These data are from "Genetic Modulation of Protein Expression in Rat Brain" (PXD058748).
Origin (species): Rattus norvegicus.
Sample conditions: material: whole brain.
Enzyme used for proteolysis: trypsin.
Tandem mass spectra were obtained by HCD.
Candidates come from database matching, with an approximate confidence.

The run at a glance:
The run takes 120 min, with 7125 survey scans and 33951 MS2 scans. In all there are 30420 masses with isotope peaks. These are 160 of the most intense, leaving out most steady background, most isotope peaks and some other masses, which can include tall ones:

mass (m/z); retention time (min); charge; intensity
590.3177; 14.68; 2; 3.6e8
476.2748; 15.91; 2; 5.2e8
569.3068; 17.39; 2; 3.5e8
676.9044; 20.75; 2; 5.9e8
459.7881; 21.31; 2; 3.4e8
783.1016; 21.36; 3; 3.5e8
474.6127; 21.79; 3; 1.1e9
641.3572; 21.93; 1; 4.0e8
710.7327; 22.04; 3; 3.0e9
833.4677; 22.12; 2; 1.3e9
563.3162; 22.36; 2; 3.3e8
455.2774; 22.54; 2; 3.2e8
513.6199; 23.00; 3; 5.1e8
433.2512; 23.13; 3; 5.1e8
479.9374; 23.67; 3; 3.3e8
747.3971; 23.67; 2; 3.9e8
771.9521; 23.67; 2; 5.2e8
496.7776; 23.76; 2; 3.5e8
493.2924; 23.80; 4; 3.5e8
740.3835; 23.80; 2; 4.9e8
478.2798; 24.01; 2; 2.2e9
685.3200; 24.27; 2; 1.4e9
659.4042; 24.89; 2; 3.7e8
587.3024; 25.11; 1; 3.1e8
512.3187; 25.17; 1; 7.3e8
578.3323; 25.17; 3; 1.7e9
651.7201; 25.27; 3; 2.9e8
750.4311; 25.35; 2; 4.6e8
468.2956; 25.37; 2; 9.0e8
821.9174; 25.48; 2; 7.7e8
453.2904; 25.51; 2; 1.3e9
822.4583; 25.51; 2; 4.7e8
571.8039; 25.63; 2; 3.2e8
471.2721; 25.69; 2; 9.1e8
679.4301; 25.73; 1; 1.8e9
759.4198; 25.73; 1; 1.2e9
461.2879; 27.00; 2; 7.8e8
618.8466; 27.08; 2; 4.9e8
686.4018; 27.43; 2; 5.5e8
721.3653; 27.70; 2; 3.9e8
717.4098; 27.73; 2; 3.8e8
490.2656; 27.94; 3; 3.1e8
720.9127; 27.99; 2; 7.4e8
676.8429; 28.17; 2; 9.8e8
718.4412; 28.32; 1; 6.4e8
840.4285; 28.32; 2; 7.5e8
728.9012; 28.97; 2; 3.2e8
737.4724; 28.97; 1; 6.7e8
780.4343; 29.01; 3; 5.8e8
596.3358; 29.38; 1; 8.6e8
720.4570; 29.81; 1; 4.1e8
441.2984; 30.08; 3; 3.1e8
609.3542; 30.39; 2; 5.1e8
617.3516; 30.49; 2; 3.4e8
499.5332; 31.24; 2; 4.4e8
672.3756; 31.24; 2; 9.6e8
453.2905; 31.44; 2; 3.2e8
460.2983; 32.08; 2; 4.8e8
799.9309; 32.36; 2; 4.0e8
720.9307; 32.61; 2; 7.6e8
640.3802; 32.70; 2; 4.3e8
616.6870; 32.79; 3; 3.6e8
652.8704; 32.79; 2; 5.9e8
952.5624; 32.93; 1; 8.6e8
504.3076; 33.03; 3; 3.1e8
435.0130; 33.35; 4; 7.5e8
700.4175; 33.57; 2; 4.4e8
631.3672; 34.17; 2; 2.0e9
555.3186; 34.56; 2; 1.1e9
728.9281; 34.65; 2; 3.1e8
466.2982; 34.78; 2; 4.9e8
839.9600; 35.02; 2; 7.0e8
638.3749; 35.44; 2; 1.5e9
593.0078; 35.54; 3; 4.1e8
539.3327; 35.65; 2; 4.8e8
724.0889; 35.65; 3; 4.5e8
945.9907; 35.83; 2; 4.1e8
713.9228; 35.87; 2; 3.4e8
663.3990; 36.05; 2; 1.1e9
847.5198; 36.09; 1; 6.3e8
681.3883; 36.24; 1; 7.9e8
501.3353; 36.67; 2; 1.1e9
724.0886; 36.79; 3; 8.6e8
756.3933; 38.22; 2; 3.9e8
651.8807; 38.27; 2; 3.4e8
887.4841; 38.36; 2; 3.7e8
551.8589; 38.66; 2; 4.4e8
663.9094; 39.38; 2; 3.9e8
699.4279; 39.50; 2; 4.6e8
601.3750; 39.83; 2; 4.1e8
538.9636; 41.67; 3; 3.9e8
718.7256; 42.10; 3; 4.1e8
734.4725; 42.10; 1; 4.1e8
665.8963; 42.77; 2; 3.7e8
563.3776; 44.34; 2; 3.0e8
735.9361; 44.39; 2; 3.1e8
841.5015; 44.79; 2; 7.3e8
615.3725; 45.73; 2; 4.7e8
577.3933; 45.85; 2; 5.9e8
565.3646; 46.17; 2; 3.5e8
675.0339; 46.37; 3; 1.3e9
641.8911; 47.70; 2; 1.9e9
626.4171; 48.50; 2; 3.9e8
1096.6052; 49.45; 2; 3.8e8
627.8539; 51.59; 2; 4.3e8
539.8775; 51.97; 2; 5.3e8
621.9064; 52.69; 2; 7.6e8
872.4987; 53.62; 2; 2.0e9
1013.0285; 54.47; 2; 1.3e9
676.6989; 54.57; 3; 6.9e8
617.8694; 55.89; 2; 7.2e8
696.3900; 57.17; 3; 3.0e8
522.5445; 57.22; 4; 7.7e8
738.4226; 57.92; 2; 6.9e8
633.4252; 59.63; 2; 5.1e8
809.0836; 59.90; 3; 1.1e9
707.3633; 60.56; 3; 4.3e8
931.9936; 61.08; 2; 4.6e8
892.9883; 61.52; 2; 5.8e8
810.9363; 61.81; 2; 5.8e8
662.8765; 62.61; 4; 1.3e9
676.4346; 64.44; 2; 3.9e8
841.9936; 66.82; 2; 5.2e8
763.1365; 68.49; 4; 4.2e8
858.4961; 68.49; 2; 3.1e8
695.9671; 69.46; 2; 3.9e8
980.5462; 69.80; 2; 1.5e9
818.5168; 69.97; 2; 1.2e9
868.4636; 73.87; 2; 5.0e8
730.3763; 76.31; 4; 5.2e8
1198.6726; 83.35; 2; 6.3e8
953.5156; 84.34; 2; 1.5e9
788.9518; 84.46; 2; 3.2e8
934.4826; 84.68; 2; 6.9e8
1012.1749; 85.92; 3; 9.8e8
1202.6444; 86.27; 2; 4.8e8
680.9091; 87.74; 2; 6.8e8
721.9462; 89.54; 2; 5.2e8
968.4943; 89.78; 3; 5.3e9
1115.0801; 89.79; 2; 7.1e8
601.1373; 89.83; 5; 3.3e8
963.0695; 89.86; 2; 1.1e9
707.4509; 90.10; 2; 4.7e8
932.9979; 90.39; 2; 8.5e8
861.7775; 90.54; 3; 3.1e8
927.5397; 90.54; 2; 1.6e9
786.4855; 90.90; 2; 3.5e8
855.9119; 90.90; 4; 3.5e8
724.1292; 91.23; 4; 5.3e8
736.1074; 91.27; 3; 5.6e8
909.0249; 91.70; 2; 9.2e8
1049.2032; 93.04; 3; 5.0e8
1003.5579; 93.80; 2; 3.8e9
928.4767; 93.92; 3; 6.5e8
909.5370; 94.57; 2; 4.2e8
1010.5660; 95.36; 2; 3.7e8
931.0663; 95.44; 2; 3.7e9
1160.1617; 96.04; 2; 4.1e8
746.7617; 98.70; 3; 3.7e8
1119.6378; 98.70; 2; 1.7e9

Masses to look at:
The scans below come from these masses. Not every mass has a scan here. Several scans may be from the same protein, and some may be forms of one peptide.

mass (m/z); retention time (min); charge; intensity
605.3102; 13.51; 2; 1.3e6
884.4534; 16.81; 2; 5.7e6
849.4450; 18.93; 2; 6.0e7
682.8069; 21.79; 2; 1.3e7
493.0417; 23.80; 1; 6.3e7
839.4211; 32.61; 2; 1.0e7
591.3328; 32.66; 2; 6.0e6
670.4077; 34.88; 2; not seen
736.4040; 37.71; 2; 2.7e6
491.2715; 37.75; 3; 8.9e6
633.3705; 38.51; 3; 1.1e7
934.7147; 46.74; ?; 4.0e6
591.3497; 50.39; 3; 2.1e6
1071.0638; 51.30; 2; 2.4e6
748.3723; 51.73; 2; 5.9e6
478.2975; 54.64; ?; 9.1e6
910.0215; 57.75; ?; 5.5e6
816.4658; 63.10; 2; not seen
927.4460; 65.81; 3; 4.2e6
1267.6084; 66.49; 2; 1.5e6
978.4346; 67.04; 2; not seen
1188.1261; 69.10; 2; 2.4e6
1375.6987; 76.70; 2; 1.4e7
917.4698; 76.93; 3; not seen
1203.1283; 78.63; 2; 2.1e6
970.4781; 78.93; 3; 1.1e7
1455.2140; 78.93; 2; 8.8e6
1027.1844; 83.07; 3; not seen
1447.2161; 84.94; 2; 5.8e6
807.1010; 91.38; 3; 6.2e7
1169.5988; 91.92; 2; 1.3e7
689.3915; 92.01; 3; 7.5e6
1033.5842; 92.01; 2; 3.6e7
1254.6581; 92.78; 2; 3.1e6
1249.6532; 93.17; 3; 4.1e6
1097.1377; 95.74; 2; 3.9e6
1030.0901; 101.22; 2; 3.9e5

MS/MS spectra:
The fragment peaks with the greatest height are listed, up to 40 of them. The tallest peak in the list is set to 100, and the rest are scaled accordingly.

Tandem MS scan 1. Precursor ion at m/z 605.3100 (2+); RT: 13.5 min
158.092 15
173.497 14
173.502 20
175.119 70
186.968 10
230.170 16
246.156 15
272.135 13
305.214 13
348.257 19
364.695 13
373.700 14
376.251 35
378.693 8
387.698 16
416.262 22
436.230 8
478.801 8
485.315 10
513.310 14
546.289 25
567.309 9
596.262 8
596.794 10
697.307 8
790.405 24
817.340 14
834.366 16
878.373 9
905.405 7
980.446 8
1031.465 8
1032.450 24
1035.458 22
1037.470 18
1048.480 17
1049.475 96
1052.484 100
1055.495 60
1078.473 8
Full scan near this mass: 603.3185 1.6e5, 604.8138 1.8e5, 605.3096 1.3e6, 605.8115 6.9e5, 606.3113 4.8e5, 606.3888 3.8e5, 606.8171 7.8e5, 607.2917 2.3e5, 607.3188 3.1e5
Fragment ions:
175.119 y1
436.230 y3
596.262 y4
697.307 y5
834.366 y6
376.251 b1
513.310 b2
387.698 b4(2+)
158.092 y1-17
272.135 y2-17
817.340 y6-17
378.693 b4-18(2+)
348.257 a1
485.315 a2
596.794 precursor-17(2+)
305.214 cleaved tag
Best match: [+304.2071]-AHTC[+57.0215]FNR
Match probability: 85%
Also possible: -
From: HECT-type E3 ubiquitin transferase (Nedd4l, A0A0G2JUY1)

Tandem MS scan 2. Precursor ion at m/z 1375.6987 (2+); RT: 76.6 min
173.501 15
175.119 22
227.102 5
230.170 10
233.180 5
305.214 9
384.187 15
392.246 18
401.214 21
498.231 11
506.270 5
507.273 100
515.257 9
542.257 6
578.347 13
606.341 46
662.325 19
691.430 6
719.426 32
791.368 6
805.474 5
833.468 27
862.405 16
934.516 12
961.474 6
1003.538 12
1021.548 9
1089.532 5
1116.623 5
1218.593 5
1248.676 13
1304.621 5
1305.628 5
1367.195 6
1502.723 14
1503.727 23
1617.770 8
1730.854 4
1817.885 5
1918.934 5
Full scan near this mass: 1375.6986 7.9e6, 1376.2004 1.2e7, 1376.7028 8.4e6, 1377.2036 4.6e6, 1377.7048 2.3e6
Fragment ions:
175.119 y1
401.214 y3
515.257 y4
662.325 y5
791.368 y6
862.405 y7
961.474 y8
1089.532 y9
1304.621 y11
1502.723 y13
392.246 b1
507.273 b2
606.341 b3
719.426 b4
833.468 b5
934.516 b6
1021.548 b7
1248.676 b9
384.187 y3-17
498.231 y4-17
1003.538 b7-18
1116.623 b8-18
578.347 a3
691.430 a4
805.474 a5
1367.195 precursor-17(2+)
227.102 int(PE)
542.257 int(PTSQQ)
305.214 cleaved tag
1305.628 y11 isotope
1503.727 y13 isotope
Best match: [+304.2071]-SDVLNTSLNPTSQQVAEFNPER
Match probability: 99%
Also possible: -
From: Receptor-type tyrosine-protein phosphatase zeta (Ptprz1, Q62656)

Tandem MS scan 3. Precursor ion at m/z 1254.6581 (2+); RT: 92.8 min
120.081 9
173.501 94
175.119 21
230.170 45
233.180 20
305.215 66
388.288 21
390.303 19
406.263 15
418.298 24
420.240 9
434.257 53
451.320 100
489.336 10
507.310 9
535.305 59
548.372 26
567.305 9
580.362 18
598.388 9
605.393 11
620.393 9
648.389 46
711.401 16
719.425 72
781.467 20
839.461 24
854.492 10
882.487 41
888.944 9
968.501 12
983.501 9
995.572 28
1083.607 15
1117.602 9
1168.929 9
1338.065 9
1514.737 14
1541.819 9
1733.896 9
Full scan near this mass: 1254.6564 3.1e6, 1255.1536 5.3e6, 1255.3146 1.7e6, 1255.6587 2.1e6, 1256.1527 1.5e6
Fragment ions:
451.320 y1
580.362 y2
711.401 y3
839.461 y5
968.501 y6
434.257 b1
535.305 b2
648.389 b3
719.425 b4
882.487 b5
995.572 b6
406.263 a1
507.310 a2
620.393 a3
854.492 a5
305.215 cleaved tag
Best match: [+304.2071]-ETLAYLSSLEEEGAMEK[+304.2071]
Match probability: 99%
Also possible: -
From: Huntingtin interacting protein 1 (Hip1, A0ABK0LGQ7)

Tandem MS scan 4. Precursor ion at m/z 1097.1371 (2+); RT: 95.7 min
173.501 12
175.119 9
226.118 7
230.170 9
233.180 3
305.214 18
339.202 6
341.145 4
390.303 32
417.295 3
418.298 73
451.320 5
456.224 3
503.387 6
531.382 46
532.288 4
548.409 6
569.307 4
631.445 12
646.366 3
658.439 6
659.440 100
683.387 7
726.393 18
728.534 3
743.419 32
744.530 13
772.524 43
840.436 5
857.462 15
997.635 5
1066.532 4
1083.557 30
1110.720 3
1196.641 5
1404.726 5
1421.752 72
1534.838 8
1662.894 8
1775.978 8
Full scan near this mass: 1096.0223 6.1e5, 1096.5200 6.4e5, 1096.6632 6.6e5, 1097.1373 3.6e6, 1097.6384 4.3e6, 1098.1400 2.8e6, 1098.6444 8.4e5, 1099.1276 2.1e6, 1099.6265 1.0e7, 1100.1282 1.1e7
Fragment ions:
175.119 y1
646.366 y5
743.419 y6
857.462 y7
1083.557 y9
1196.641 y10
1421.752 y12
1534.838 y13
1662.894 y14
1775.978 y15
418.298 b1
531.382 b2
659.440 b3
772.524 b4
997.635 b6
1110.720 b7
532.288 y4-17
726.393 y6-17
840.436 y7-17
1066.532 y9-17
1404.726 y12-17
390.303 a1
503.387 a2
631.445 a3
744.530 a4
226.118 int(PQ)
339.202 int(QIP)
341.145 int(PEN)
456.224 int(PPNF)
569.307 int(PPNFL)
305.214 cleaved tag
Best match: [+304.2071]-LIQIPQLPENPPNFLR
Match probability: 99%
Also possible: -
From: Huntingtin interacting protein 1 (Hip1, A0ABK0LGQ7)

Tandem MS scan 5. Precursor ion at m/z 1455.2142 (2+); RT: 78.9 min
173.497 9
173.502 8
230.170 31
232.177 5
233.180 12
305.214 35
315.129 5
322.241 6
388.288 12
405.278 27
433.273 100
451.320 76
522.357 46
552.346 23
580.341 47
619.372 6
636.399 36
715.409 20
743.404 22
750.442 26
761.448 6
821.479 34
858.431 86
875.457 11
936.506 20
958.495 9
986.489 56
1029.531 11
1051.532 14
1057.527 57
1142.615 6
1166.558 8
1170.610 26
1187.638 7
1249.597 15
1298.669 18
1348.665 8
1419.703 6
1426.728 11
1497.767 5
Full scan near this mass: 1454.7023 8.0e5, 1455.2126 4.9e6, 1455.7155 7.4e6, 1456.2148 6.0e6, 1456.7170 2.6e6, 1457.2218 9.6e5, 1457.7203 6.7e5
Fragment ions:
451.320 y1
522.357 y2
636.399 y3
750.442 y4
821.479 y5
936.506 y6
1051.532 y7
1166.558 y8
433.273 b1
580.341 b2
743.404 b3
858.431 b4
986.489 b5
1057.527 b6
1170.610 b7
1298.669 b8
1426.728 b9
1497.767 b10
619.372 y3-17
1249.597 y9-64
1348.665 y10-64
1419.703 y11-64
405.278 a1
552.346 a2
715.409 a3
958.495 a5
1029.531 a6
1142.615 a7
315.129 int(DQA)
305.214 cleaved tag
Best match: [+304.2071]-QFYDQALQQAVM[+15.9949]DDDANNAK[+304.2071]
Match probability: 99%
Also possible: -
From: CD81 antigen (Cd81, Q62745)

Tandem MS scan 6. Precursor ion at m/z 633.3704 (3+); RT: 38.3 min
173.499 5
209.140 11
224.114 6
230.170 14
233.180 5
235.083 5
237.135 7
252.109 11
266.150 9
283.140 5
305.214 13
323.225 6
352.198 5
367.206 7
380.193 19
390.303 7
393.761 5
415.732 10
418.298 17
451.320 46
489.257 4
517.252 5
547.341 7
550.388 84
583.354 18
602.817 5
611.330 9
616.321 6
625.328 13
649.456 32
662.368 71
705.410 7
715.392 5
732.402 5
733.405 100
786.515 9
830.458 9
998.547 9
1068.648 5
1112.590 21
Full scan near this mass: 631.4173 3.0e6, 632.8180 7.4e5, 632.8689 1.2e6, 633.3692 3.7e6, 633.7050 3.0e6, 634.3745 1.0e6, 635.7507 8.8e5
Fragment ions:
451.320 y1
550.388 y2
649.456 y3
786.515 y4
393.761 y4(2+)
1068.648 y7
583.354 y8(2+)
418.298 b1
547.341 b2
662.368 b3
733.405 b4
830.458 b5
998.547 b7
1112.590 b8
625.328 b9(2+)
715.392 b4-18
616.321 b9-18(2+)
390.303 a1
705.410 a4
209.140 int(HV-28)
224.114 int(NH-28)
237.135 int(HV)
252.109 int(NH)
266.150 int(APP)
283.140 int(PAN)
380.193 int(PPAN)
517.252 int(PPANH)
305.214 cleaved tag
Best match: [+304.2071]-LEDAPPANHVVK[+304.2071]
Match probability: 99%
Also possible: -
From: Nitric oxide synthase 1 (Nos1, P29476)

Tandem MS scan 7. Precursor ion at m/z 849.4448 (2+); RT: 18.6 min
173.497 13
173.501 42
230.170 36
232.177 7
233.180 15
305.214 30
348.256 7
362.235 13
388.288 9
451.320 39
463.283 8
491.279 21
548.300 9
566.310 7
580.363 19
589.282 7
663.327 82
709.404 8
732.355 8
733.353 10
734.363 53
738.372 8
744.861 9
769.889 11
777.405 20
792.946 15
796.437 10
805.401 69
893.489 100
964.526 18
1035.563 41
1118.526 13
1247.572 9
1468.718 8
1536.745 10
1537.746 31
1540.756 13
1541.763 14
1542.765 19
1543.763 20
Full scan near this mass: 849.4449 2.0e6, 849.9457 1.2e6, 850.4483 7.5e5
Fragment ions:
451.320 y1
580.363 y2
709.404 y3
796.437 y4
893.489 y5
964.526 y6
1035.563 y7
362.235 b1
491.279 b2
548.300 b3
663.327 b4
734.363 b5
805.401 b6
1118.526 b9
1247.572 b10
463.283 a2
777.405 a6
305.214 cleaved tag
Best match: [+304.2071]-GEGDAAPSEEK[+304.2071]
Match probability: 99%
Also possible: -
From: Neuromodulin (Gap43, P07936)

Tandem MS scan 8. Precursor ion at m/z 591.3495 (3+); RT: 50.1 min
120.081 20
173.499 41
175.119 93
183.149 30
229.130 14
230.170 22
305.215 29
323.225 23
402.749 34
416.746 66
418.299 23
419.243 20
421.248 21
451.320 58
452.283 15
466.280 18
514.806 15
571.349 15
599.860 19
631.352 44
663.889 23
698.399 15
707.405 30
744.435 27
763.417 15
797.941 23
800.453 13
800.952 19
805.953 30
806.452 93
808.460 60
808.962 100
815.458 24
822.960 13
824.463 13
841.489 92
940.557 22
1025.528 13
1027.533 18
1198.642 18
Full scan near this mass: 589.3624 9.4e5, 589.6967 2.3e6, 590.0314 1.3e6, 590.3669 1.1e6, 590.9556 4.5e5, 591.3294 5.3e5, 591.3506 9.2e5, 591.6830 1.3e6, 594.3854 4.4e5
Fragment ions:
175.119 y1
631.352 y6
744.435 y7
841.489 y8
421.248 y8(2+)
940.557 y9
1198.642 y11
418.299 b1
416.746 b4(2+)
466.280 b5(2+)
514.806 b6(2+)
571.349 b7(2+)
599.860 b8(2+)
663.889 b9(2+)
707.405 b10(2+)
229.130 y2-17
824.463 y8-17
815.458 b4-17
698.399 b10-18(2+)
305.215 cleaved tag
Best match: [+304.2071]-LREEVPLGQSIAR
Match probability: 99%
Also possible: -
From: RBR-type E3 ubiquitin transferase (Rnf31, E9PU29)

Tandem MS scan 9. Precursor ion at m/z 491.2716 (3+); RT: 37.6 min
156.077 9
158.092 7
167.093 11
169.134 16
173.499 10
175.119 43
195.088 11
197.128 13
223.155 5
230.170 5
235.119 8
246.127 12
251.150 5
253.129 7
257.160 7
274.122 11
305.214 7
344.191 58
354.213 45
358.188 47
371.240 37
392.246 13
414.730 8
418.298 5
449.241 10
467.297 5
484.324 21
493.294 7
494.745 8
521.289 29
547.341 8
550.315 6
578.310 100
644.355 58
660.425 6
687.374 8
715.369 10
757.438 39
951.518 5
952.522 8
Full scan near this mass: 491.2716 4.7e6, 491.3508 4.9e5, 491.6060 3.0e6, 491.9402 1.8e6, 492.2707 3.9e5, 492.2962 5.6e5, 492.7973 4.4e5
Fragment ions:
175.119 y1
371.240 y3
484.324 y4
644.355 y5
757.438 y6
951.518 y8
392.246 b1
521.289 b2
578.310 b3
715.369 b4
358.188 b4(2+)
414.730 b5(2+)
494.745 b6(2+)
158.092 y1-17
257.160 y2-17
354.213 y3-17
467.297 y4-17
493.294 a2
550.315 a3
687.374 a4
167.093 int(GH-28)
169.134 int(PV-28)
195.088 int(GH)
197.128 int(PV)
223.155 int(HL-28)
246.127 int(LC[+57.0215]-28)
251.150 int(HL)
274.122 int(LC[+57.0215])
305.214 cleaved tag
Best match: [+304.2071]-SEGHLC[+57.0215]LPVR
Match probability: 99%
Also possible: -
From: NAD kinase 2, mitochondrial (Nadk2, Q1HCL7)

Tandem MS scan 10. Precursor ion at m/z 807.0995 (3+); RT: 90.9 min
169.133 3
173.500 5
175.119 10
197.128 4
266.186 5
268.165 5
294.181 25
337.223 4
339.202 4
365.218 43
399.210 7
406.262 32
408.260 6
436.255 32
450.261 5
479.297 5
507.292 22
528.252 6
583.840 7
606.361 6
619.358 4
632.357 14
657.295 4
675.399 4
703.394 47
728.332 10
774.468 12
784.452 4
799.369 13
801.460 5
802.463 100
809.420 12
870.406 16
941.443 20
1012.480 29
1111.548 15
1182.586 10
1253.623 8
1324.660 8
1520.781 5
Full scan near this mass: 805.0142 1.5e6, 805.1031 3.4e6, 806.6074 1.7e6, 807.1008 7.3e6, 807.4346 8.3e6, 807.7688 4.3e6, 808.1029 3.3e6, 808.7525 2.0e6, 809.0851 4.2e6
Fragment ions:
175.119 y1
399.210 y3
528.252 y4
657.295 y5
728.332 y6
799.369 y7
870.406 y8
941.443 y9
1012.480 y10
1111.548 y11
1182.586 y12
1253.623 y13
1324.660 y14
1520.781 y16
809.420 y17(2+)
406.262 b1
632.357 b3
703.394 b4
802.463 b5
784.452 b5-18
675.399 a4
774.468 a5
169.133 int(VP-28)
197.128 int(VP)
268.165 int(AVP)
294.181 int(VPP)
339.202 int(PVAA)
365.218 int(AVPP)
436.255 int(PPVAA)
507.292 int(PPVAAA)
Best match: [+304.2071]-TPEAVPPVAAAVAAAAAEESHR
Match probability: 99%
Also possible: -
From: Ankyrin 2 (Ank2, F1M5N3)

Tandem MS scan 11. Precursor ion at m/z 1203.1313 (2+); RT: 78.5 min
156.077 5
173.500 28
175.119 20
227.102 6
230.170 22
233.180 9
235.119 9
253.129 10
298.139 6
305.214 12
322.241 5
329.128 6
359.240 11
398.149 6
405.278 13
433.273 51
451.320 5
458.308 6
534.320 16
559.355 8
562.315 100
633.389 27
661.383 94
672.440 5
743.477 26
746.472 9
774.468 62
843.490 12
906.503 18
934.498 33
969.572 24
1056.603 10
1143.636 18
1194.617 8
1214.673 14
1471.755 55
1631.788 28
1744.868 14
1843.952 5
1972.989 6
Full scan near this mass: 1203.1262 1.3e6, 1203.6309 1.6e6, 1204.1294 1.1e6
Fragment ions:
175.119 y1
359.240 y3
458.308 y4
559.355 y5
672.440 y6
743.477 y7
969.572 y9
1056.603 y10
1143.636 y11
1214.673 y12
1471.755 y14
1631.788 y15
1744.868 y16
1843.952 y17
1972.989 y18
433.273 b1
562.315 b2
661.383 b3
774.468 b4
934.498 b5
405.278 a1
534.320 a2
633.389 a3
746.472 a4
906.503 a5
1194.617 precursor-17(2+)
227.102 int(PE)
298.139 int(PEA)
329.128 int(PC[+57.0215]A)
305.214 cleaved tag
Best match: [+304.2071]-QEVIC[+57.0215]PC[+57.0215]ASSPEALTVAIR
Match probability: 99%
Also possible: -
From: Disco-interacting protein 2 homolog C (Dip2c, D3ZZB0)

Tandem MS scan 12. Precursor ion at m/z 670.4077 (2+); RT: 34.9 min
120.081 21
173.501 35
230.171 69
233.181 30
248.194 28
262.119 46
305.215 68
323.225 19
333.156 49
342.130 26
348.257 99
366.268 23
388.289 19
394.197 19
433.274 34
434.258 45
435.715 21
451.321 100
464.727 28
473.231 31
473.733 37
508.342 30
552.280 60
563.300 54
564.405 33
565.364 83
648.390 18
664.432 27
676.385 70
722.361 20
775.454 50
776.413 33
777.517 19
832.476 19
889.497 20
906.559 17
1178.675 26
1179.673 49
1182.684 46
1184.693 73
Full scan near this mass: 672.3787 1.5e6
Fragment ions:
451.321 y1
508.342 y2
565.364 y3
664.432 y4
777.517 y5
906.559 y6
434.258 b1
563.300 b2
676.385 b3
775.454 b4
832.476 b5
889.497 b6
648.390 a3
305.215 cleaved tag
Best match: [+304.2071]-EELVGGK[+304.2071]
Match probability: 99%
Also possible: -
From: Mitogen-activated protein kinase kinase kinase 10 (Map3k10, D3ZG83)

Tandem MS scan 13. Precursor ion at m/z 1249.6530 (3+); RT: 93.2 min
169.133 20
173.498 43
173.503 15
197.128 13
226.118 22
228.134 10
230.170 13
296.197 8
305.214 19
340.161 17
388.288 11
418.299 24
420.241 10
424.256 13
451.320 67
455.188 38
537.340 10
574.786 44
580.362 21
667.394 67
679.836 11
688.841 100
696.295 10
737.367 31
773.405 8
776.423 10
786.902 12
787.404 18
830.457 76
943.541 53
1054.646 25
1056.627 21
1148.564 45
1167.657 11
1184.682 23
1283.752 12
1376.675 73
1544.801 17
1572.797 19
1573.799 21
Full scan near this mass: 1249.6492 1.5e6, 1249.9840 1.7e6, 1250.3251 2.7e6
Fragment ions:
451.320 y1
580.362 y2
667.394 y3
830.457 y4
943.541 y5
1056.627 y6
1184.682 y7
1283.752 y8
420.241 b1
776.423 b4
1148.564 b7
574.786 b7(2+)
1376.675 b9
688.841 b9(2+)
737.367 b10(2+)
1572.797 b11
786.902 b11(2+)
1167.657 y7-17
679.836 b9-18(2+)
1544.801 a11
169.133 int(PV-28)
197.128 int(PV)
226.118 int(PQ)
228.134 int(VQ)
296.197 int(PVV)
340.161 int(PQN)
424.256 int(PVVQ)
455.188 int(PQND)
537.340 int(PVVQI)
305.214 cleaved tag
787.404 b11(2+) isotope
1573.799 b11 isotope
Best match: [+304.2071]-DRAEWADIDPVPQNDGPSPVVQIIYSEK[+304.2071]
Match probability: 99%
Also possible: -
From: Protein farnesyltransferase/geranylgeranyltransferase type-1 subunit alpha (Fnta, Q04631)

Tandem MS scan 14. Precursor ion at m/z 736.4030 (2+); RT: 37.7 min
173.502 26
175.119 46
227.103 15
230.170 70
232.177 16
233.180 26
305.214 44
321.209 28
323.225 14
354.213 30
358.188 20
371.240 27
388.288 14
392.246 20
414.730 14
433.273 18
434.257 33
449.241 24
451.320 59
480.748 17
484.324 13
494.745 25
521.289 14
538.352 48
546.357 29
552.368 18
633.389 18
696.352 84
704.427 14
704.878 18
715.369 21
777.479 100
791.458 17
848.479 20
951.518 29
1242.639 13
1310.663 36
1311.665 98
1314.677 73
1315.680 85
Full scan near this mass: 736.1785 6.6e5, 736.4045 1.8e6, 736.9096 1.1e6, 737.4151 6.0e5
The same neutral mass as scan 9, at another charge and at about the same time. Recurring here: that scan's b2, b4, b5(2+), b6(2+), y1, y3, y4 and y8.
Fragment ions:
175.119 y1
371.240 y3
484.324 y4
951.518 y8
392.246 b1
521.289 b2
715.369 b4
414.730 b5(2+)
494.745 b6(2+)
354.213 y3-17
305.214 cleaved tag
Best match: [+304.2071]-SEGHLC[+57.0215]LPVR
Match probability: 99%
Also possible: -
From: NAD kinase 2, mitochondrial (Nadk2, Q1HCL7)

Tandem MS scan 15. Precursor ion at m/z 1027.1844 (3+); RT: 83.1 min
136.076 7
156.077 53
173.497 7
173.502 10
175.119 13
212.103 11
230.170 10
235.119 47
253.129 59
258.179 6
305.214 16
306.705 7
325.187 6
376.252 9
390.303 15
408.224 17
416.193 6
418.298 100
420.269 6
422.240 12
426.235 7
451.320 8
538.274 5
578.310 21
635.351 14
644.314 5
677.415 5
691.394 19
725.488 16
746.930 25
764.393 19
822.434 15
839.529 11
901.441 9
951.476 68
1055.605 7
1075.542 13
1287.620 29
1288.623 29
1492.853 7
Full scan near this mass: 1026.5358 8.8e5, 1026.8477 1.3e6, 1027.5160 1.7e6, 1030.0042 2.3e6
Fragment ions:
175.119 y1
635.351 y5
764.393 y6
418.298 b1
725.488 b4
839.529 b5
1055.605 b7
1075.542 y9-64
1287.620 y11-64
390.303 a1
325.187 int(PLN)
422.240 int(PPLN)
305.214 cleaved tag
1288.623 y11-64 isotope
Best match: [+304.2071]-LPPLNSETGGSSANVPDLM[+15.9949]DEFIAER
Match probability: 90%
Also possible: -
From: Ral GTPase-activating protein subunit alpha-1 (Ralgapa1, O55007)

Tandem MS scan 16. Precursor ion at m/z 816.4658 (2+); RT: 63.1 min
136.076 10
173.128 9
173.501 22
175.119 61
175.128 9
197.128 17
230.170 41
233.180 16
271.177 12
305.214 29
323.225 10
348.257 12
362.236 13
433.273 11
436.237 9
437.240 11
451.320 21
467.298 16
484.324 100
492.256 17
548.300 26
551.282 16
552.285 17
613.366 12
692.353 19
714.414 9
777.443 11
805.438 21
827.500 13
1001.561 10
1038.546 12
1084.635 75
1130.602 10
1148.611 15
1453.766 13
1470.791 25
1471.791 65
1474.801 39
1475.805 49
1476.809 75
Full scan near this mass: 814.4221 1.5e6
Fragment ions:
175.119 y1
484.324 y4
613.366 y5
714.414 y6
827.500 y7
1084.635 y10
362.236 b1
433.273 b2
548.300 b3
692.353 b5
805.438 b6
1148.611 b9
271.177 y2-17
467.298 y4-17
1001.561 b8-18
1130.602 b9-18
777.443 a6
197.128 int(PV)
305.214 cleaved tag
Best match: [+304.2071]-GADSGLLTEPVIR
Match probability: 99%
Also possible: -
From: Ankyrin 2 (Ank2, F1M5N3)

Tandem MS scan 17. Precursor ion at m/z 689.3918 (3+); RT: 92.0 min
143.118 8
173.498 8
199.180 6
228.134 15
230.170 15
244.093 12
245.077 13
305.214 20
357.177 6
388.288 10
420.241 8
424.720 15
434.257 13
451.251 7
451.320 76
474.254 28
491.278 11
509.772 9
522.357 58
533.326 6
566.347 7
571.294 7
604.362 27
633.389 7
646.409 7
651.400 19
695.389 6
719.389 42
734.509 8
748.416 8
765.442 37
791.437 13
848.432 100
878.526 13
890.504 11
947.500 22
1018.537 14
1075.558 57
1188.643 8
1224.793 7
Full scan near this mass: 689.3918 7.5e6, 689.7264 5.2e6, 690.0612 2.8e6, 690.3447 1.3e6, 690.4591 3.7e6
Fragment ions:
451.320 y1
522.357 y2
651.400 y3
765.442 y4
878.526 y5
434.257 b1
491.278 b2
604.362 b3
719.389 b4
848.432 b5
947.500 b6
1018.537 b7
1075.558 b8
1188.643 b9
633.389 y3-18
748.416 y4-17
228.134 int(IN)
244.093 int(NE)
245.077 int(DE)
357.177 int(INE)
305.214 cleaved tag
Best match: [+304.2071]-EGLDEVAGIINEAK[+304.2071]
Match probability: 99%
Also possible: -
From: Cytoskeleton-associated protein 5 (Ckap5, A0A8I6ALB1)

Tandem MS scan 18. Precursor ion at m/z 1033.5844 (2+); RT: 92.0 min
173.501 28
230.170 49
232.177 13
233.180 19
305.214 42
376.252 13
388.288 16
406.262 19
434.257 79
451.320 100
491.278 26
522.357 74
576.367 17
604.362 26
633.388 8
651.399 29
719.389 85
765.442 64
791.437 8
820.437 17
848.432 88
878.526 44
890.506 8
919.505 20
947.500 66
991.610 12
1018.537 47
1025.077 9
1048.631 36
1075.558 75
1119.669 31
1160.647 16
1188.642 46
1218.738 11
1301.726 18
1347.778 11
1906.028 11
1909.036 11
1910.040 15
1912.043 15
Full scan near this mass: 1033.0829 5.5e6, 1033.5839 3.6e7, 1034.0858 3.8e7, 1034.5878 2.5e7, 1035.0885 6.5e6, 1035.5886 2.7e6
Same neutral mass as scan 17, in a different charge state and at about the same time. The peaks in common include that scan's b7, b8, b9, y1, y2, y3, y4 and y5.
Fragment ions:
451.320 y1
522.357 y2
651.399 y3
765.442 y4
878.526 y5
991.610 y6
1048.631 y7
1119.669 y8
1218.738 y9
1347.778 y10
434.257 b1
491.278 b2
604.362 b3
719.389 b4
848.432 b5
947.500 b6
1018.537 b7
1075.558 b8
1188.642 b9
1301.726 b10
633.388 y3-18
406.262 a1
576.367 a3
820.437 a5
919.505 a6
1160.647 a9
1025.077 precursor-17(2+)
305.214 cleaved tag
Best match: [+304.2071]-EGLDEVAGIINEAK[+304.2071]
Match probability: 99%
Also possible: -
From: Cytoskeleton-associated protein 5 (Ckap5, A0A8I6ALB1)

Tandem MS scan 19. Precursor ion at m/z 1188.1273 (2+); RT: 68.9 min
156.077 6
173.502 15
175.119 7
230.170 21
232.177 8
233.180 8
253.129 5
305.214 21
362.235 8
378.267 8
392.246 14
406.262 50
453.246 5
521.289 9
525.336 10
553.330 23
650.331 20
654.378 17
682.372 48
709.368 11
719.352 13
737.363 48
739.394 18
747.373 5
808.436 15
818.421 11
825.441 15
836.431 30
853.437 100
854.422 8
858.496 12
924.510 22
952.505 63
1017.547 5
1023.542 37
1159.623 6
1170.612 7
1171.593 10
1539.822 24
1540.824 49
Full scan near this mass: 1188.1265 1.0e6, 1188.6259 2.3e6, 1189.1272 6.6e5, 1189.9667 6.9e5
Fragment ions:
175.119 y1
747.373 y7
1539.822 y17
392.246 b1
521.289 b2
650.331 b3
737.363 b4
836.431 b5
719.352 b4-18
818.421 b5-18
709.368 a4
808.436 a5
453.246 int(PGGGLA)
305.214 cleaved tag
Best match: [+304.2071]-SEESVPGGGLAAGLVSANSNVR
Match probability: 90%
Also possible: -
From: Ral GTPase-activating protein subunit alpha-1 (Ralgapa1, O55007)

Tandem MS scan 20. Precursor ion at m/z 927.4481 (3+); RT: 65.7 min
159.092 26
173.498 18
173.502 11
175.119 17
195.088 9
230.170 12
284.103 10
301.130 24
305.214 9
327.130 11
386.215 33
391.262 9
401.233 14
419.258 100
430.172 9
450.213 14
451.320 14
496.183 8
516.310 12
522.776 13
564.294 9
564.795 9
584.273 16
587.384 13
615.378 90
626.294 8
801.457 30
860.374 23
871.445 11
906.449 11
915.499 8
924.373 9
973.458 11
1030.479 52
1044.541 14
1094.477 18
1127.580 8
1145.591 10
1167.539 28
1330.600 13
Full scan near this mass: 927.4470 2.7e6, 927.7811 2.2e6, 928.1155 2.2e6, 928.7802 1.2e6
Fragment ions:
175.119 y1
450.213 y3
924.373 y7
1094.477 y9
419.258 b1
516.310 b2
615.378 b3
801.457 b4
915.499 b5
1044.541 b6
1145.591 b7
386.215 y3-64
860.374 y7-64
973.458 y8-64
1030.479 y9-64
1167.539 y10-64
1330.600 y11-64
1127.580 b7-18
391.262 a1
587.384 a3
195.088 int(HG)
301.130 int(WN)
430.172 int(WNE)
626.294 int(PVWNE)
159.092 imm. W
305.214 cleaved tag
Best match: [+304.2071]-NPVWNETLQYHGITEEDM[+15.9949]QR
Match probability: 99%
Also possible: -
From: Rabphilin-3A (Rph3a, P47709)

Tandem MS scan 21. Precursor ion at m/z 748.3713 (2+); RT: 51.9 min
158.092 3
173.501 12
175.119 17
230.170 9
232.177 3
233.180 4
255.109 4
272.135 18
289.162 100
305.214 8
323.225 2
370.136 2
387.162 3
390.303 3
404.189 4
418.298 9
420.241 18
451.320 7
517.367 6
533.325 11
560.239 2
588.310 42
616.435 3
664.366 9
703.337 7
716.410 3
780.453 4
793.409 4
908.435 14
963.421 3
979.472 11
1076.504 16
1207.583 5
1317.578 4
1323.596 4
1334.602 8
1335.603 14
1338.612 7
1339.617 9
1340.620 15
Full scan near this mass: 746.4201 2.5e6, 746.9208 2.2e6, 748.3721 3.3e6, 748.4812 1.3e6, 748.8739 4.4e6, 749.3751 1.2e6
Fragment ions:
175.119 y1
289.162 y2
404.189 y3
588.310 y5
703.337 y6
963.421 y8
1076.504 y9
420.241 b1
533.325 b2
664.366 b3
793.409 b4
908.435 b5
979.472 b6
1207.583 b8
158.092 y1-17
272.135 y2-17
387.162 y3-17
305.214 cleaved tag
Best match: [+304.2071]-DIMEDAIDNR
Match probability: 99%
Also possible: -
From: Syntaxin binding protein 3 (Stxbp3, Q99PV2)

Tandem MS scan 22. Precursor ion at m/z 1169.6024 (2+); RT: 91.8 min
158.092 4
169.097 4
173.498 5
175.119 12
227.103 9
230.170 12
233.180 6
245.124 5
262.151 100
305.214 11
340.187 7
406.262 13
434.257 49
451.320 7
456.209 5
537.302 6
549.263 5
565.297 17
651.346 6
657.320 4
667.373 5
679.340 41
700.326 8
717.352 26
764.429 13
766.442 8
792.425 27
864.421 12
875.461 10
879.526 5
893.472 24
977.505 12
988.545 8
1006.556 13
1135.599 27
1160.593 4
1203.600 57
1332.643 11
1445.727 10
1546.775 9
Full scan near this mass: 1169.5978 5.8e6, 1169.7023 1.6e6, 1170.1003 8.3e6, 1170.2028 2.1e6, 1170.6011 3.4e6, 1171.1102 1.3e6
Fragment ions:
175.119 y1
262.151 y2
549.263 y5
717.352 y7
864.421 y8
977.505 y9
1203.600 y11
1332.643 y12
1445.727 y13
1546.775 y14
434.257 b1
565.297 b2
679.340 b3
792.425 b4
893.472 b5
1006.556 b6
1135.599 b7
158.092 y1-17
245.124 y2-17
700.326 y7-17
875.461 b5-18
988.545 b6-18
406.262 a1
537.302 a2
651.346 a3
764.429 a4
1160.593 precursor-18(2+)
169.097 int(PA)
227.103 int(EP)
340.187 int(LEP)
456.209 int(PAATD)
305.214 cleaved tag
Best match: [+304.2071]-EMNLTLEPEIFPAATDSR
Match probability: 99%
Also possible: -
From: Aminoacylase-1A (Acy1a, Q6AYS7)

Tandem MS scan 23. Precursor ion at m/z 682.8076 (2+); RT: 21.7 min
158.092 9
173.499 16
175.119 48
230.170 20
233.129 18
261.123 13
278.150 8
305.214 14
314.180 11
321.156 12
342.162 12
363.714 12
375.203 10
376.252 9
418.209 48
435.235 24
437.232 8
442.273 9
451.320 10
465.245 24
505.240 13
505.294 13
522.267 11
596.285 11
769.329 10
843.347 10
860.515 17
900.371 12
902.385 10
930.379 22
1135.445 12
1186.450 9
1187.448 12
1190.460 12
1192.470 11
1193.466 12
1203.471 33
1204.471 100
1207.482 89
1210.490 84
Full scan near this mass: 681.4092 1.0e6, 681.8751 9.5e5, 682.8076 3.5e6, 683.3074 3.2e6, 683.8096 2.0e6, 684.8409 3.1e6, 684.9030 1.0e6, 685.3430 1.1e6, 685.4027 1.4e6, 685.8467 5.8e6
Fragment ions:
175.119 y1
435.235 y3
522.267 y4
769.329 y6
900.371 y7
465.245 b1
596.285 b2
843.347 b4
930.379 b5
158.092 y1-17
321.156 y2-17
418.209 y3-17
505.240 y4-17
902.385 a5
305.214 cleaved tag
Best match: [+304.2071]-C[+57.0215]MSC[+57.0215]SPYR
Match probability: 98%
Also possible: -
From: Receptor-type tyrosine-protein phosphatase zeta (Ptprz1, Q62656)

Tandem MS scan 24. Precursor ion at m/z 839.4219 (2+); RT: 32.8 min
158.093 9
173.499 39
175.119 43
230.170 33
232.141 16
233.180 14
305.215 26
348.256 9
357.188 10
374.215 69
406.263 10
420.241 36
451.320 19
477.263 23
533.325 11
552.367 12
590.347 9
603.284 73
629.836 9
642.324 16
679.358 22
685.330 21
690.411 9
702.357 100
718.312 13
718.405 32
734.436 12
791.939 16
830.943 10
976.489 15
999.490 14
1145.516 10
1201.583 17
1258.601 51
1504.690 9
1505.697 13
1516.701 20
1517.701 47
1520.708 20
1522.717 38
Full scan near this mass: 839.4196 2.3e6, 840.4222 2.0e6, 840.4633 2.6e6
Fragment ions:
175.119 y1
374.215 y3
603.284 y5
718.312 y6
1145.516 y10
1258.601 y11
420.241 b1
533.325 b2
590.347 b3
718.405 b4
158.093 y1-17
357.188 y3-17
690.411 a4
305.215 cleaved tag
Best match: [+304.2071]-DLGQIEDNDQAR
Match probability: 99%
Also possible: -
From: Disco-interacting protein 2 homolog C (Dip2c, D3ZZB0)

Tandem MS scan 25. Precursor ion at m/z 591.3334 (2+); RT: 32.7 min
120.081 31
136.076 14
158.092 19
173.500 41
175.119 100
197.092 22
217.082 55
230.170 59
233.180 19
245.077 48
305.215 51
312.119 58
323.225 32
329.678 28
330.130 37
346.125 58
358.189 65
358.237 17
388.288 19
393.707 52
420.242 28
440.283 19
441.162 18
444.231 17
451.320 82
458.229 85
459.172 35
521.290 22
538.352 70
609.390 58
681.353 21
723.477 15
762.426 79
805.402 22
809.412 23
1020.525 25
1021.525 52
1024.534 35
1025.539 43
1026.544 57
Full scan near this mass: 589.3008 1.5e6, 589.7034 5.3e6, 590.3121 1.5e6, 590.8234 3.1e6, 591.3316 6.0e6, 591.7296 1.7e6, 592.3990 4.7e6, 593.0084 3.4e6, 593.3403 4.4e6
Fragment ions:
175.119 y1
762.426 y6
420.242 b1
681.353 b3
809.412 b4
158.092 y1-17
120.081 imm. F
305.215 cleaved tag
Best match: [+304.2071]-DFNQVVR
Match probability: 90%
Also possible: -
From: Mitogen-activated protein kinase kinase kinase kinase 3 (Map4k3, Q924I2)

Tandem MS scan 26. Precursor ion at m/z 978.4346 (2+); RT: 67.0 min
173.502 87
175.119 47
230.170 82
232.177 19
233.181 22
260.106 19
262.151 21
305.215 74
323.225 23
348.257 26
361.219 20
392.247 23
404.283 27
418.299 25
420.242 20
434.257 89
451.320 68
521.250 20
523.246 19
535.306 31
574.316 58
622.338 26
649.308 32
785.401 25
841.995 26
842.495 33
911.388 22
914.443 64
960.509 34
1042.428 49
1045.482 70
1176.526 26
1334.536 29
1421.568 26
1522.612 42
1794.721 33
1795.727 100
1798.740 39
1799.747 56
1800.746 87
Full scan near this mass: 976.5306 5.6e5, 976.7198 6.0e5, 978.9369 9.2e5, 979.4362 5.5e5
Fragment ions:
175.119 y1
262.151 y2
361.219 y3
521.250 y4
649.308 y5
911.388 y7
1042.428 y8
1334.536 y10
1421.568 y11
1522.612 y12
434.257 b1
535.306 b2
622.338 b3
785.401 b4
914.443 b5
1045.482 b6
1176.526 b7
305.215 cleaved tag
Best match: [+304.2071]-ETSYEMMMQC[+57.0215]VSR
Match probability: 99%
Also possible: -
From: Mitochondrial carrier homolog 1 (Mtch1, B0BN30)

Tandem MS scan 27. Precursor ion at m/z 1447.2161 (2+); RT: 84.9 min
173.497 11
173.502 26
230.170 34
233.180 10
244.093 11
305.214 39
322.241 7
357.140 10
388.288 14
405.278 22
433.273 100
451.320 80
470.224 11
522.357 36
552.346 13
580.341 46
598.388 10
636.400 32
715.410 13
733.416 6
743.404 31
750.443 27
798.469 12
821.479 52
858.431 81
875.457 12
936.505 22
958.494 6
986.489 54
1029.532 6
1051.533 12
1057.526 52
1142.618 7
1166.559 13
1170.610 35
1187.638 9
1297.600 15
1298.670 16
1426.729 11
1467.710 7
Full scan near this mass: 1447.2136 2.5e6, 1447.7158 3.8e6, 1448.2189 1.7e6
Relative to scan 5, the neutral mass is about 16.00 Da lighter. The peaks in common include scan 5's y1, y2, y3, y4, y5, y6, y7 and y8.
Fragment ions:
451.320 y1
522.357 y2
636.400 y3
750.443 y4
821.479 y5
936.505 y6
1051.533 y7
1166.559 y8
1297.600 y9
1467.710 y11
433.273 b1
580.341 b2
743.404 b3
858.431 b4
986.489 b5
1057.526 b6
1170.610 b7
1298.670 b8
1426.729 b9
733.416 y4-17
405.278 a1
552.346 a2
715.410 a3
958.494 a5
1029.532 a6
1142.618 a7
244.093 int(DQ)
305.214 cleaved tag
Best match: [+304.2071]-QFYDQALQQAVMDDDANNAK[+304.2071]
Match probability: 99%
Also possible: -
From: CD81 antigen (Cd81, Q62745)

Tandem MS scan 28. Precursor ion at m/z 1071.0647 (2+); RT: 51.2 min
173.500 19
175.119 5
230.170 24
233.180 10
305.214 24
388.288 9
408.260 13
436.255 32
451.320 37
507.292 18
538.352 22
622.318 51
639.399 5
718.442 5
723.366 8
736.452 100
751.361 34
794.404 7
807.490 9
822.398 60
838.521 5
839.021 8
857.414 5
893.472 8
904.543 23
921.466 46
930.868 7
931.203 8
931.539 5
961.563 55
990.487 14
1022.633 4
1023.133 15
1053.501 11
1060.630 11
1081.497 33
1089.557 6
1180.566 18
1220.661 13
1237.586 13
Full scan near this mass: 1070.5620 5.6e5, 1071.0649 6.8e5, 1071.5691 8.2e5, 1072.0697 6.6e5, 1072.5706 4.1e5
Fragment ions:
451.320 y1
538.352 y2
639.399 y3
736.452 y4
807.490 y5
904.543 y6
961.563 y7
1060.630 y8
1220.661 y9
436.255 b1
507.292 b2
622.318 b3
751.361 b4
822.398 b5
921.466 b6
1081.497 b7
1180.566 b8
1237.586 b9
718.442 y4-18
408.260 a1
723.366 a4
794.404 a5
893.472 a6
1053.501 a7
305.214 cleaved tag
Best match: [+304.2071]-MADEAVC[+57.0215]VGPAPTSK[+304.2071]
Match probability: 99%
Also possible: -
From: Propionyl-CoA carboxylase alpha chain, mitochondrial (Pcca, A0A8I6A8G9)

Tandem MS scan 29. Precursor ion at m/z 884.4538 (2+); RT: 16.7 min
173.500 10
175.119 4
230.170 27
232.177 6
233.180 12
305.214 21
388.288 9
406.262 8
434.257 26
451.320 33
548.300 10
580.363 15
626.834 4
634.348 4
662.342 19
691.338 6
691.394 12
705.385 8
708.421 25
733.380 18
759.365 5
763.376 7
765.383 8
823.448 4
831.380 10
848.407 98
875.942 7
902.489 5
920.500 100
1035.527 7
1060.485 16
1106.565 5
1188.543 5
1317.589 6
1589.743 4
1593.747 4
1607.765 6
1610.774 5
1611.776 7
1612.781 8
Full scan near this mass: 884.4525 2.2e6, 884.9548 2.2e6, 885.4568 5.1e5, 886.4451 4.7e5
Fragment ions:
451.320 y1
580.363 y2
708.421 y3
823.448 y4
920.500 y5
1035.527 y6
1106.565 y7
434.257 b1
548.300 b2
662.342 b3
733.380 b4
848.407 b5
1060.485 b7
1188.543 b8
1317.589 b9
691.394 y3-17
902.489 y5-18
831.380 b5-17
406.262 a1
634.348 a3
705.385 a4
875.942 precursor-17(2+)
305.214 cleaved tag
Best match: [+304.2071]-ENNADPDQEK[+304.2071]
Match probability: 99%
Also possible: -
From: Kinesin-like protein KIF21A (Kif21a, D3ZCG2)

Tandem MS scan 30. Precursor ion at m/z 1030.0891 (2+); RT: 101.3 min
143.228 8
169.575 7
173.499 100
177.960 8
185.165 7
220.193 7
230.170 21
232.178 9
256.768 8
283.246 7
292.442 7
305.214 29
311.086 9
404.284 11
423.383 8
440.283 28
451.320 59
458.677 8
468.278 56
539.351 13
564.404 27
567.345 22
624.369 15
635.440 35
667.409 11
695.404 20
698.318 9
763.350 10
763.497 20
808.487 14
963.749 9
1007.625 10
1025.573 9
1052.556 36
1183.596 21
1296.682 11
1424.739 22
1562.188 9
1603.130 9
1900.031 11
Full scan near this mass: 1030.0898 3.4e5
Fragment ions:
451.320 y1
564.404 y2
635.440 y3
763.497 y4
1007.625 y6
468.278 b1
567.345 b2
624.369 b3
695.404 b4
808.487 b5
1052.556 b7
1183.596 b8
1296.682 b9
1424.739 b10
440.283 a1
539.351 a2
667.409 a4
305.214 cleaved tag
Best match: [+304.2071]-YVGALEDMLQALK[+304.2071]
Match probability: 99%
Also possible: -
From: Vesicle transport protein USE1 (Use1, A0A8I6A1D9)

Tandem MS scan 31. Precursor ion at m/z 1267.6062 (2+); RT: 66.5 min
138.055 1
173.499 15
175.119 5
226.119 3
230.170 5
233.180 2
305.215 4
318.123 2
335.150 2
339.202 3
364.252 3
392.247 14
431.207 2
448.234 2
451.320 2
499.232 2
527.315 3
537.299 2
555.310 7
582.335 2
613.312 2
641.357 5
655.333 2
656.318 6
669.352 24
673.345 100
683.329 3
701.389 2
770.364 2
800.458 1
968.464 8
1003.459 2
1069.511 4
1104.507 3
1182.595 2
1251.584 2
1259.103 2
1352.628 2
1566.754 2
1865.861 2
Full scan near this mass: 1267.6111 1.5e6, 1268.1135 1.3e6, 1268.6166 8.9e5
Fragment ions:
175.119 y1
335.150 y2
448.234 y3
673.345 y5
1003.459 y9
1104.507 y10
1251.584 y11
1352.628 y12
1566.754 y14
1865.861 y17
392.247 b1
555.310 b2
669.352 b3
968.464 b6
1069.511 b7
1182.595 b8
318.123 y2-17
431.207 y3-17
656.318 y5-17
770.364 y6-18
537.299 b2-18
364.252 a1
527.315 a2
641.357 a3
1259.103 precursor-17(2+)
226.119 int(PQ)
339.202 int(PQL)
499.232 int(PQLC[+57.0215])
305.215 cleaved tag
Best match: [+304.2071]-SYNPSDTITFTGTGDPQLC[+57.0215]R
Match probability: 99%
Also possible: -
From: Ectonucleoside triphosphate diphosphohydrolase 3 (Entpd3, A0A0G2K5S7)

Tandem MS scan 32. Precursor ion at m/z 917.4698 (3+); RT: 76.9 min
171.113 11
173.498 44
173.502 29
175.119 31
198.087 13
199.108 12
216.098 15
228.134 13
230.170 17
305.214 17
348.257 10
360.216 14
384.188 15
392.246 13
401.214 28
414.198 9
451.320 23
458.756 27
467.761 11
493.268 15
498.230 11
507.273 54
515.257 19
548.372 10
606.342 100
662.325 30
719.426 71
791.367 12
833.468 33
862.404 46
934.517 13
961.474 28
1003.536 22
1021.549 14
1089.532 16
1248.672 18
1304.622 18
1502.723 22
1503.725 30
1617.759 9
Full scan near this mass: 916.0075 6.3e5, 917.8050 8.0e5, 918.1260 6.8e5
Same neutral mass as scan 2, at another charge and at about the same time. Shared peaks include scan 2's y4, y5, y6, y7, y8, y9, y11 and y13.
Fragment ions:
175.119 y1
401.214 y3
515.257 y4
662.325 y5
791.367 y6
862.404 y7
961.474 y8
1089.532 y9
1304.622 y11
1502.723 y13
392.246 b1
507.273 b2
606.342 b3
719.426 b4
833.468 b5
934.517 b6
1021.549 b7
1248.672 b9
384.188 y3-17
498.230 y4-17
1003.536 b7-18
171.113 int(VA)
198.087 int(NT-18)
199.108 int(PT)
216.098 int(NT)
228.134 int(LN)
414.198 int(PTSQ)
305.214 cleaved tag
1503.725 y13 isotope
Best match: [+304.2071]-SDVLNTSLNPTSQQVAEFNPER
Match probability: 99%
Also possible: -
From: Receptor-type tyrosine-protein phosphatase zeta (Ptprz1, Q62656)

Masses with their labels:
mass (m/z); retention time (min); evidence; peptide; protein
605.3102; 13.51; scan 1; [+304.2071]-AHTC[+57.0215]FNR; Nedd4l
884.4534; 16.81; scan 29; [+304.2071]-ENNADPDQEK[+304.2071]; Kif21a
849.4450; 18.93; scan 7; [+304.2071]-GEGDAAPSEEK[+304.2071]; Gap43
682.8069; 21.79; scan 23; [+304.2071]-C[+57.0215]MSC[+57.0215]SPYR; Ptprz1
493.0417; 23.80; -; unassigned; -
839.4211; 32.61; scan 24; [+304.2071]-DLGQIEDNDQAR; Dip2c
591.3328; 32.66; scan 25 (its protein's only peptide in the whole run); [+304.2071]-DFNQVVR; Map4k3 (rests on one peptide)
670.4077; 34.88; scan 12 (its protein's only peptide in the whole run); [+304.2071]-EELVGGK[+304.2071]; Map3k10 (rests on one peptide)
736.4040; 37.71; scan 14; [+304.2071]-SEGHLC[+57.0215]LPVR; Nadk2
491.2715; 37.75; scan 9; [+304.2071]-SEGHLC[+57.0215]LPVR; Nadk2
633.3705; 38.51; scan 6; [+304.2071]-LEDAPPANHVVK[+304.2071]; Nos1
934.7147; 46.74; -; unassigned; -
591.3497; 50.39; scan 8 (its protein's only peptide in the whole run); [+304.2071]-LREEVPLGQSIAR; Rnf31 (rests on one peptide)
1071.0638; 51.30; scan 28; [+304.2071]-MADEAVC[+57.0215]VGPAPTSK[+304.2071]; Pcca
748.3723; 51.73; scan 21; [+304.2071]-DIMEDAIDNR; Stxbp3
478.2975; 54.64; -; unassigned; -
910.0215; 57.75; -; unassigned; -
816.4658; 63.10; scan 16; [+304.2071]-GADSGLLTEPVIR; Ank2
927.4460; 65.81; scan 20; [+304.2071]-NPVWNETLQYHGITEEDM[+15.9949]QR; Rph3a
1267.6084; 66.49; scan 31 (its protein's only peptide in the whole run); [+304.2071]-SYNPSDTITFTGTGDPQLC[+57.0215]R; Entpd3 (rests on one peptide)
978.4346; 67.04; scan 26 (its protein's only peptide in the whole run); [+304.2071]-ETSYEMMMQC[+57.0215]VSR; Mtch1 (rests on one peptide)
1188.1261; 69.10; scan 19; [+304.2071]-SEESVPGGGLAAGLVSANSNVR; Ralgapa1
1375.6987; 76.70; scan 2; [+304.2071]-SDVLNTSLNPTSQQVAEFNPER; Ptprz1
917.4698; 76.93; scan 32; [+304.2071]-SDVLNTSLNPTSQQVAEFNPER; Ptprz1
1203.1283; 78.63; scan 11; [+304.2071]-QEVIC[+57.0215]PC[+57.0215]ASSPEALTVAIR; Dip2c
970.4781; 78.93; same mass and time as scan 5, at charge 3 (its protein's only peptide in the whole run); [+304.2071]-QFYDQALQQAVM[+15.9949]DDDANNAK[+304.2071]; Cd81 (rests on one peptide)
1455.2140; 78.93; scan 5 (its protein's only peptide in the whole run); [+304.2071]-QFYDQALQQAVM[+15.9949]DDDANNAK[+304.2071]; Cd81 (rests on one peptide)
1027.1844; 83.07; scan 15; [+304.2071]-LPPLNSETGGSSANVPDLM[+15.9949]DEFIAER; Ralgapa1
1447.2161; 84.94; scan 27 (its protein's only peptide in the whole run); [+304.2071]-QFYDQALQQAVMDDDANNAK[+304.2071]; Cd81 (rests on one peptide)
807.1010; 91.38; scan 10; [+304.2071]-TPEAVPPVAAAVAAAAAEESHR; Ank2
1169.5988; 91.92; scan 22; [+304.2071]-EMNLTLEPEIFPAATDSR; Acy1a
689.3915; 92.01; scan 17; [+304.2071]-EGLDEVAGIINEAK[+304.2071]; Ckap5
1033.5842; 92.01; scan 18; [+304.2071]-EGLDEVAGIINEAK[+304.2071]; Ckap5
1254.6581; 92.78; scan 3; [+304.2071]-ETLAYLSSLEEEGAMEK[+304.2071]; Hip1
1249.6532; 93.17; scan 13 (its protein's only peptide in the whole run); [+304.2071]-DRAEWADIDPVPQNDGPSPVVQIIYSEK[+304.2071]; Fnta (rests on one peptide)
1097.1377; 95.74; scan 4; [+304.2071]-LIQIPQLPENPPNFLR; Hip1
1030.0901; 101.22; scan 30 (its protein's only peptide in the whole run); [+304.2071]-YVGALEDMLQALK[+304.2071]; Use1 (rests on one peptide)

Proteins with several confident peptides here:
- Scans 2, 23 and 32: 2 peptides of Receptor-type tyrosine-protein phosphatase zeta (Ptprz1, Q62656). These scans cover residues 493-514 and 1448-1455 of its 2316 residues.
- Scans 3 and 4: 2 peptides of Huntingtin interacting protein 1 (Hip1, A0ABK0LGQ7). These scans cover residues 296-311 and 743-759 of its 1049 residues.
- Scans 10 and 16: 2 peptides of Ankyrin 2 (Ank2, F1M5N3). These scans cover residues 2050-2071 and 2636-2648 of its 4017 residues.
- Scans 11 and 24: 2 peptides of Disco-interacting protein 2 homolog C (Dip2c, D3ZZB0). These scans cover residues 701-719 and 1012-1023 of its 1616 residues.
- Scans 15 and 19: 2 peptides of Ral GTPase-activating protein subunit alpha-1 (Ralgapa1, O55007). These scans cover residues 820-845 and 1574-1595 of its 2035 residues.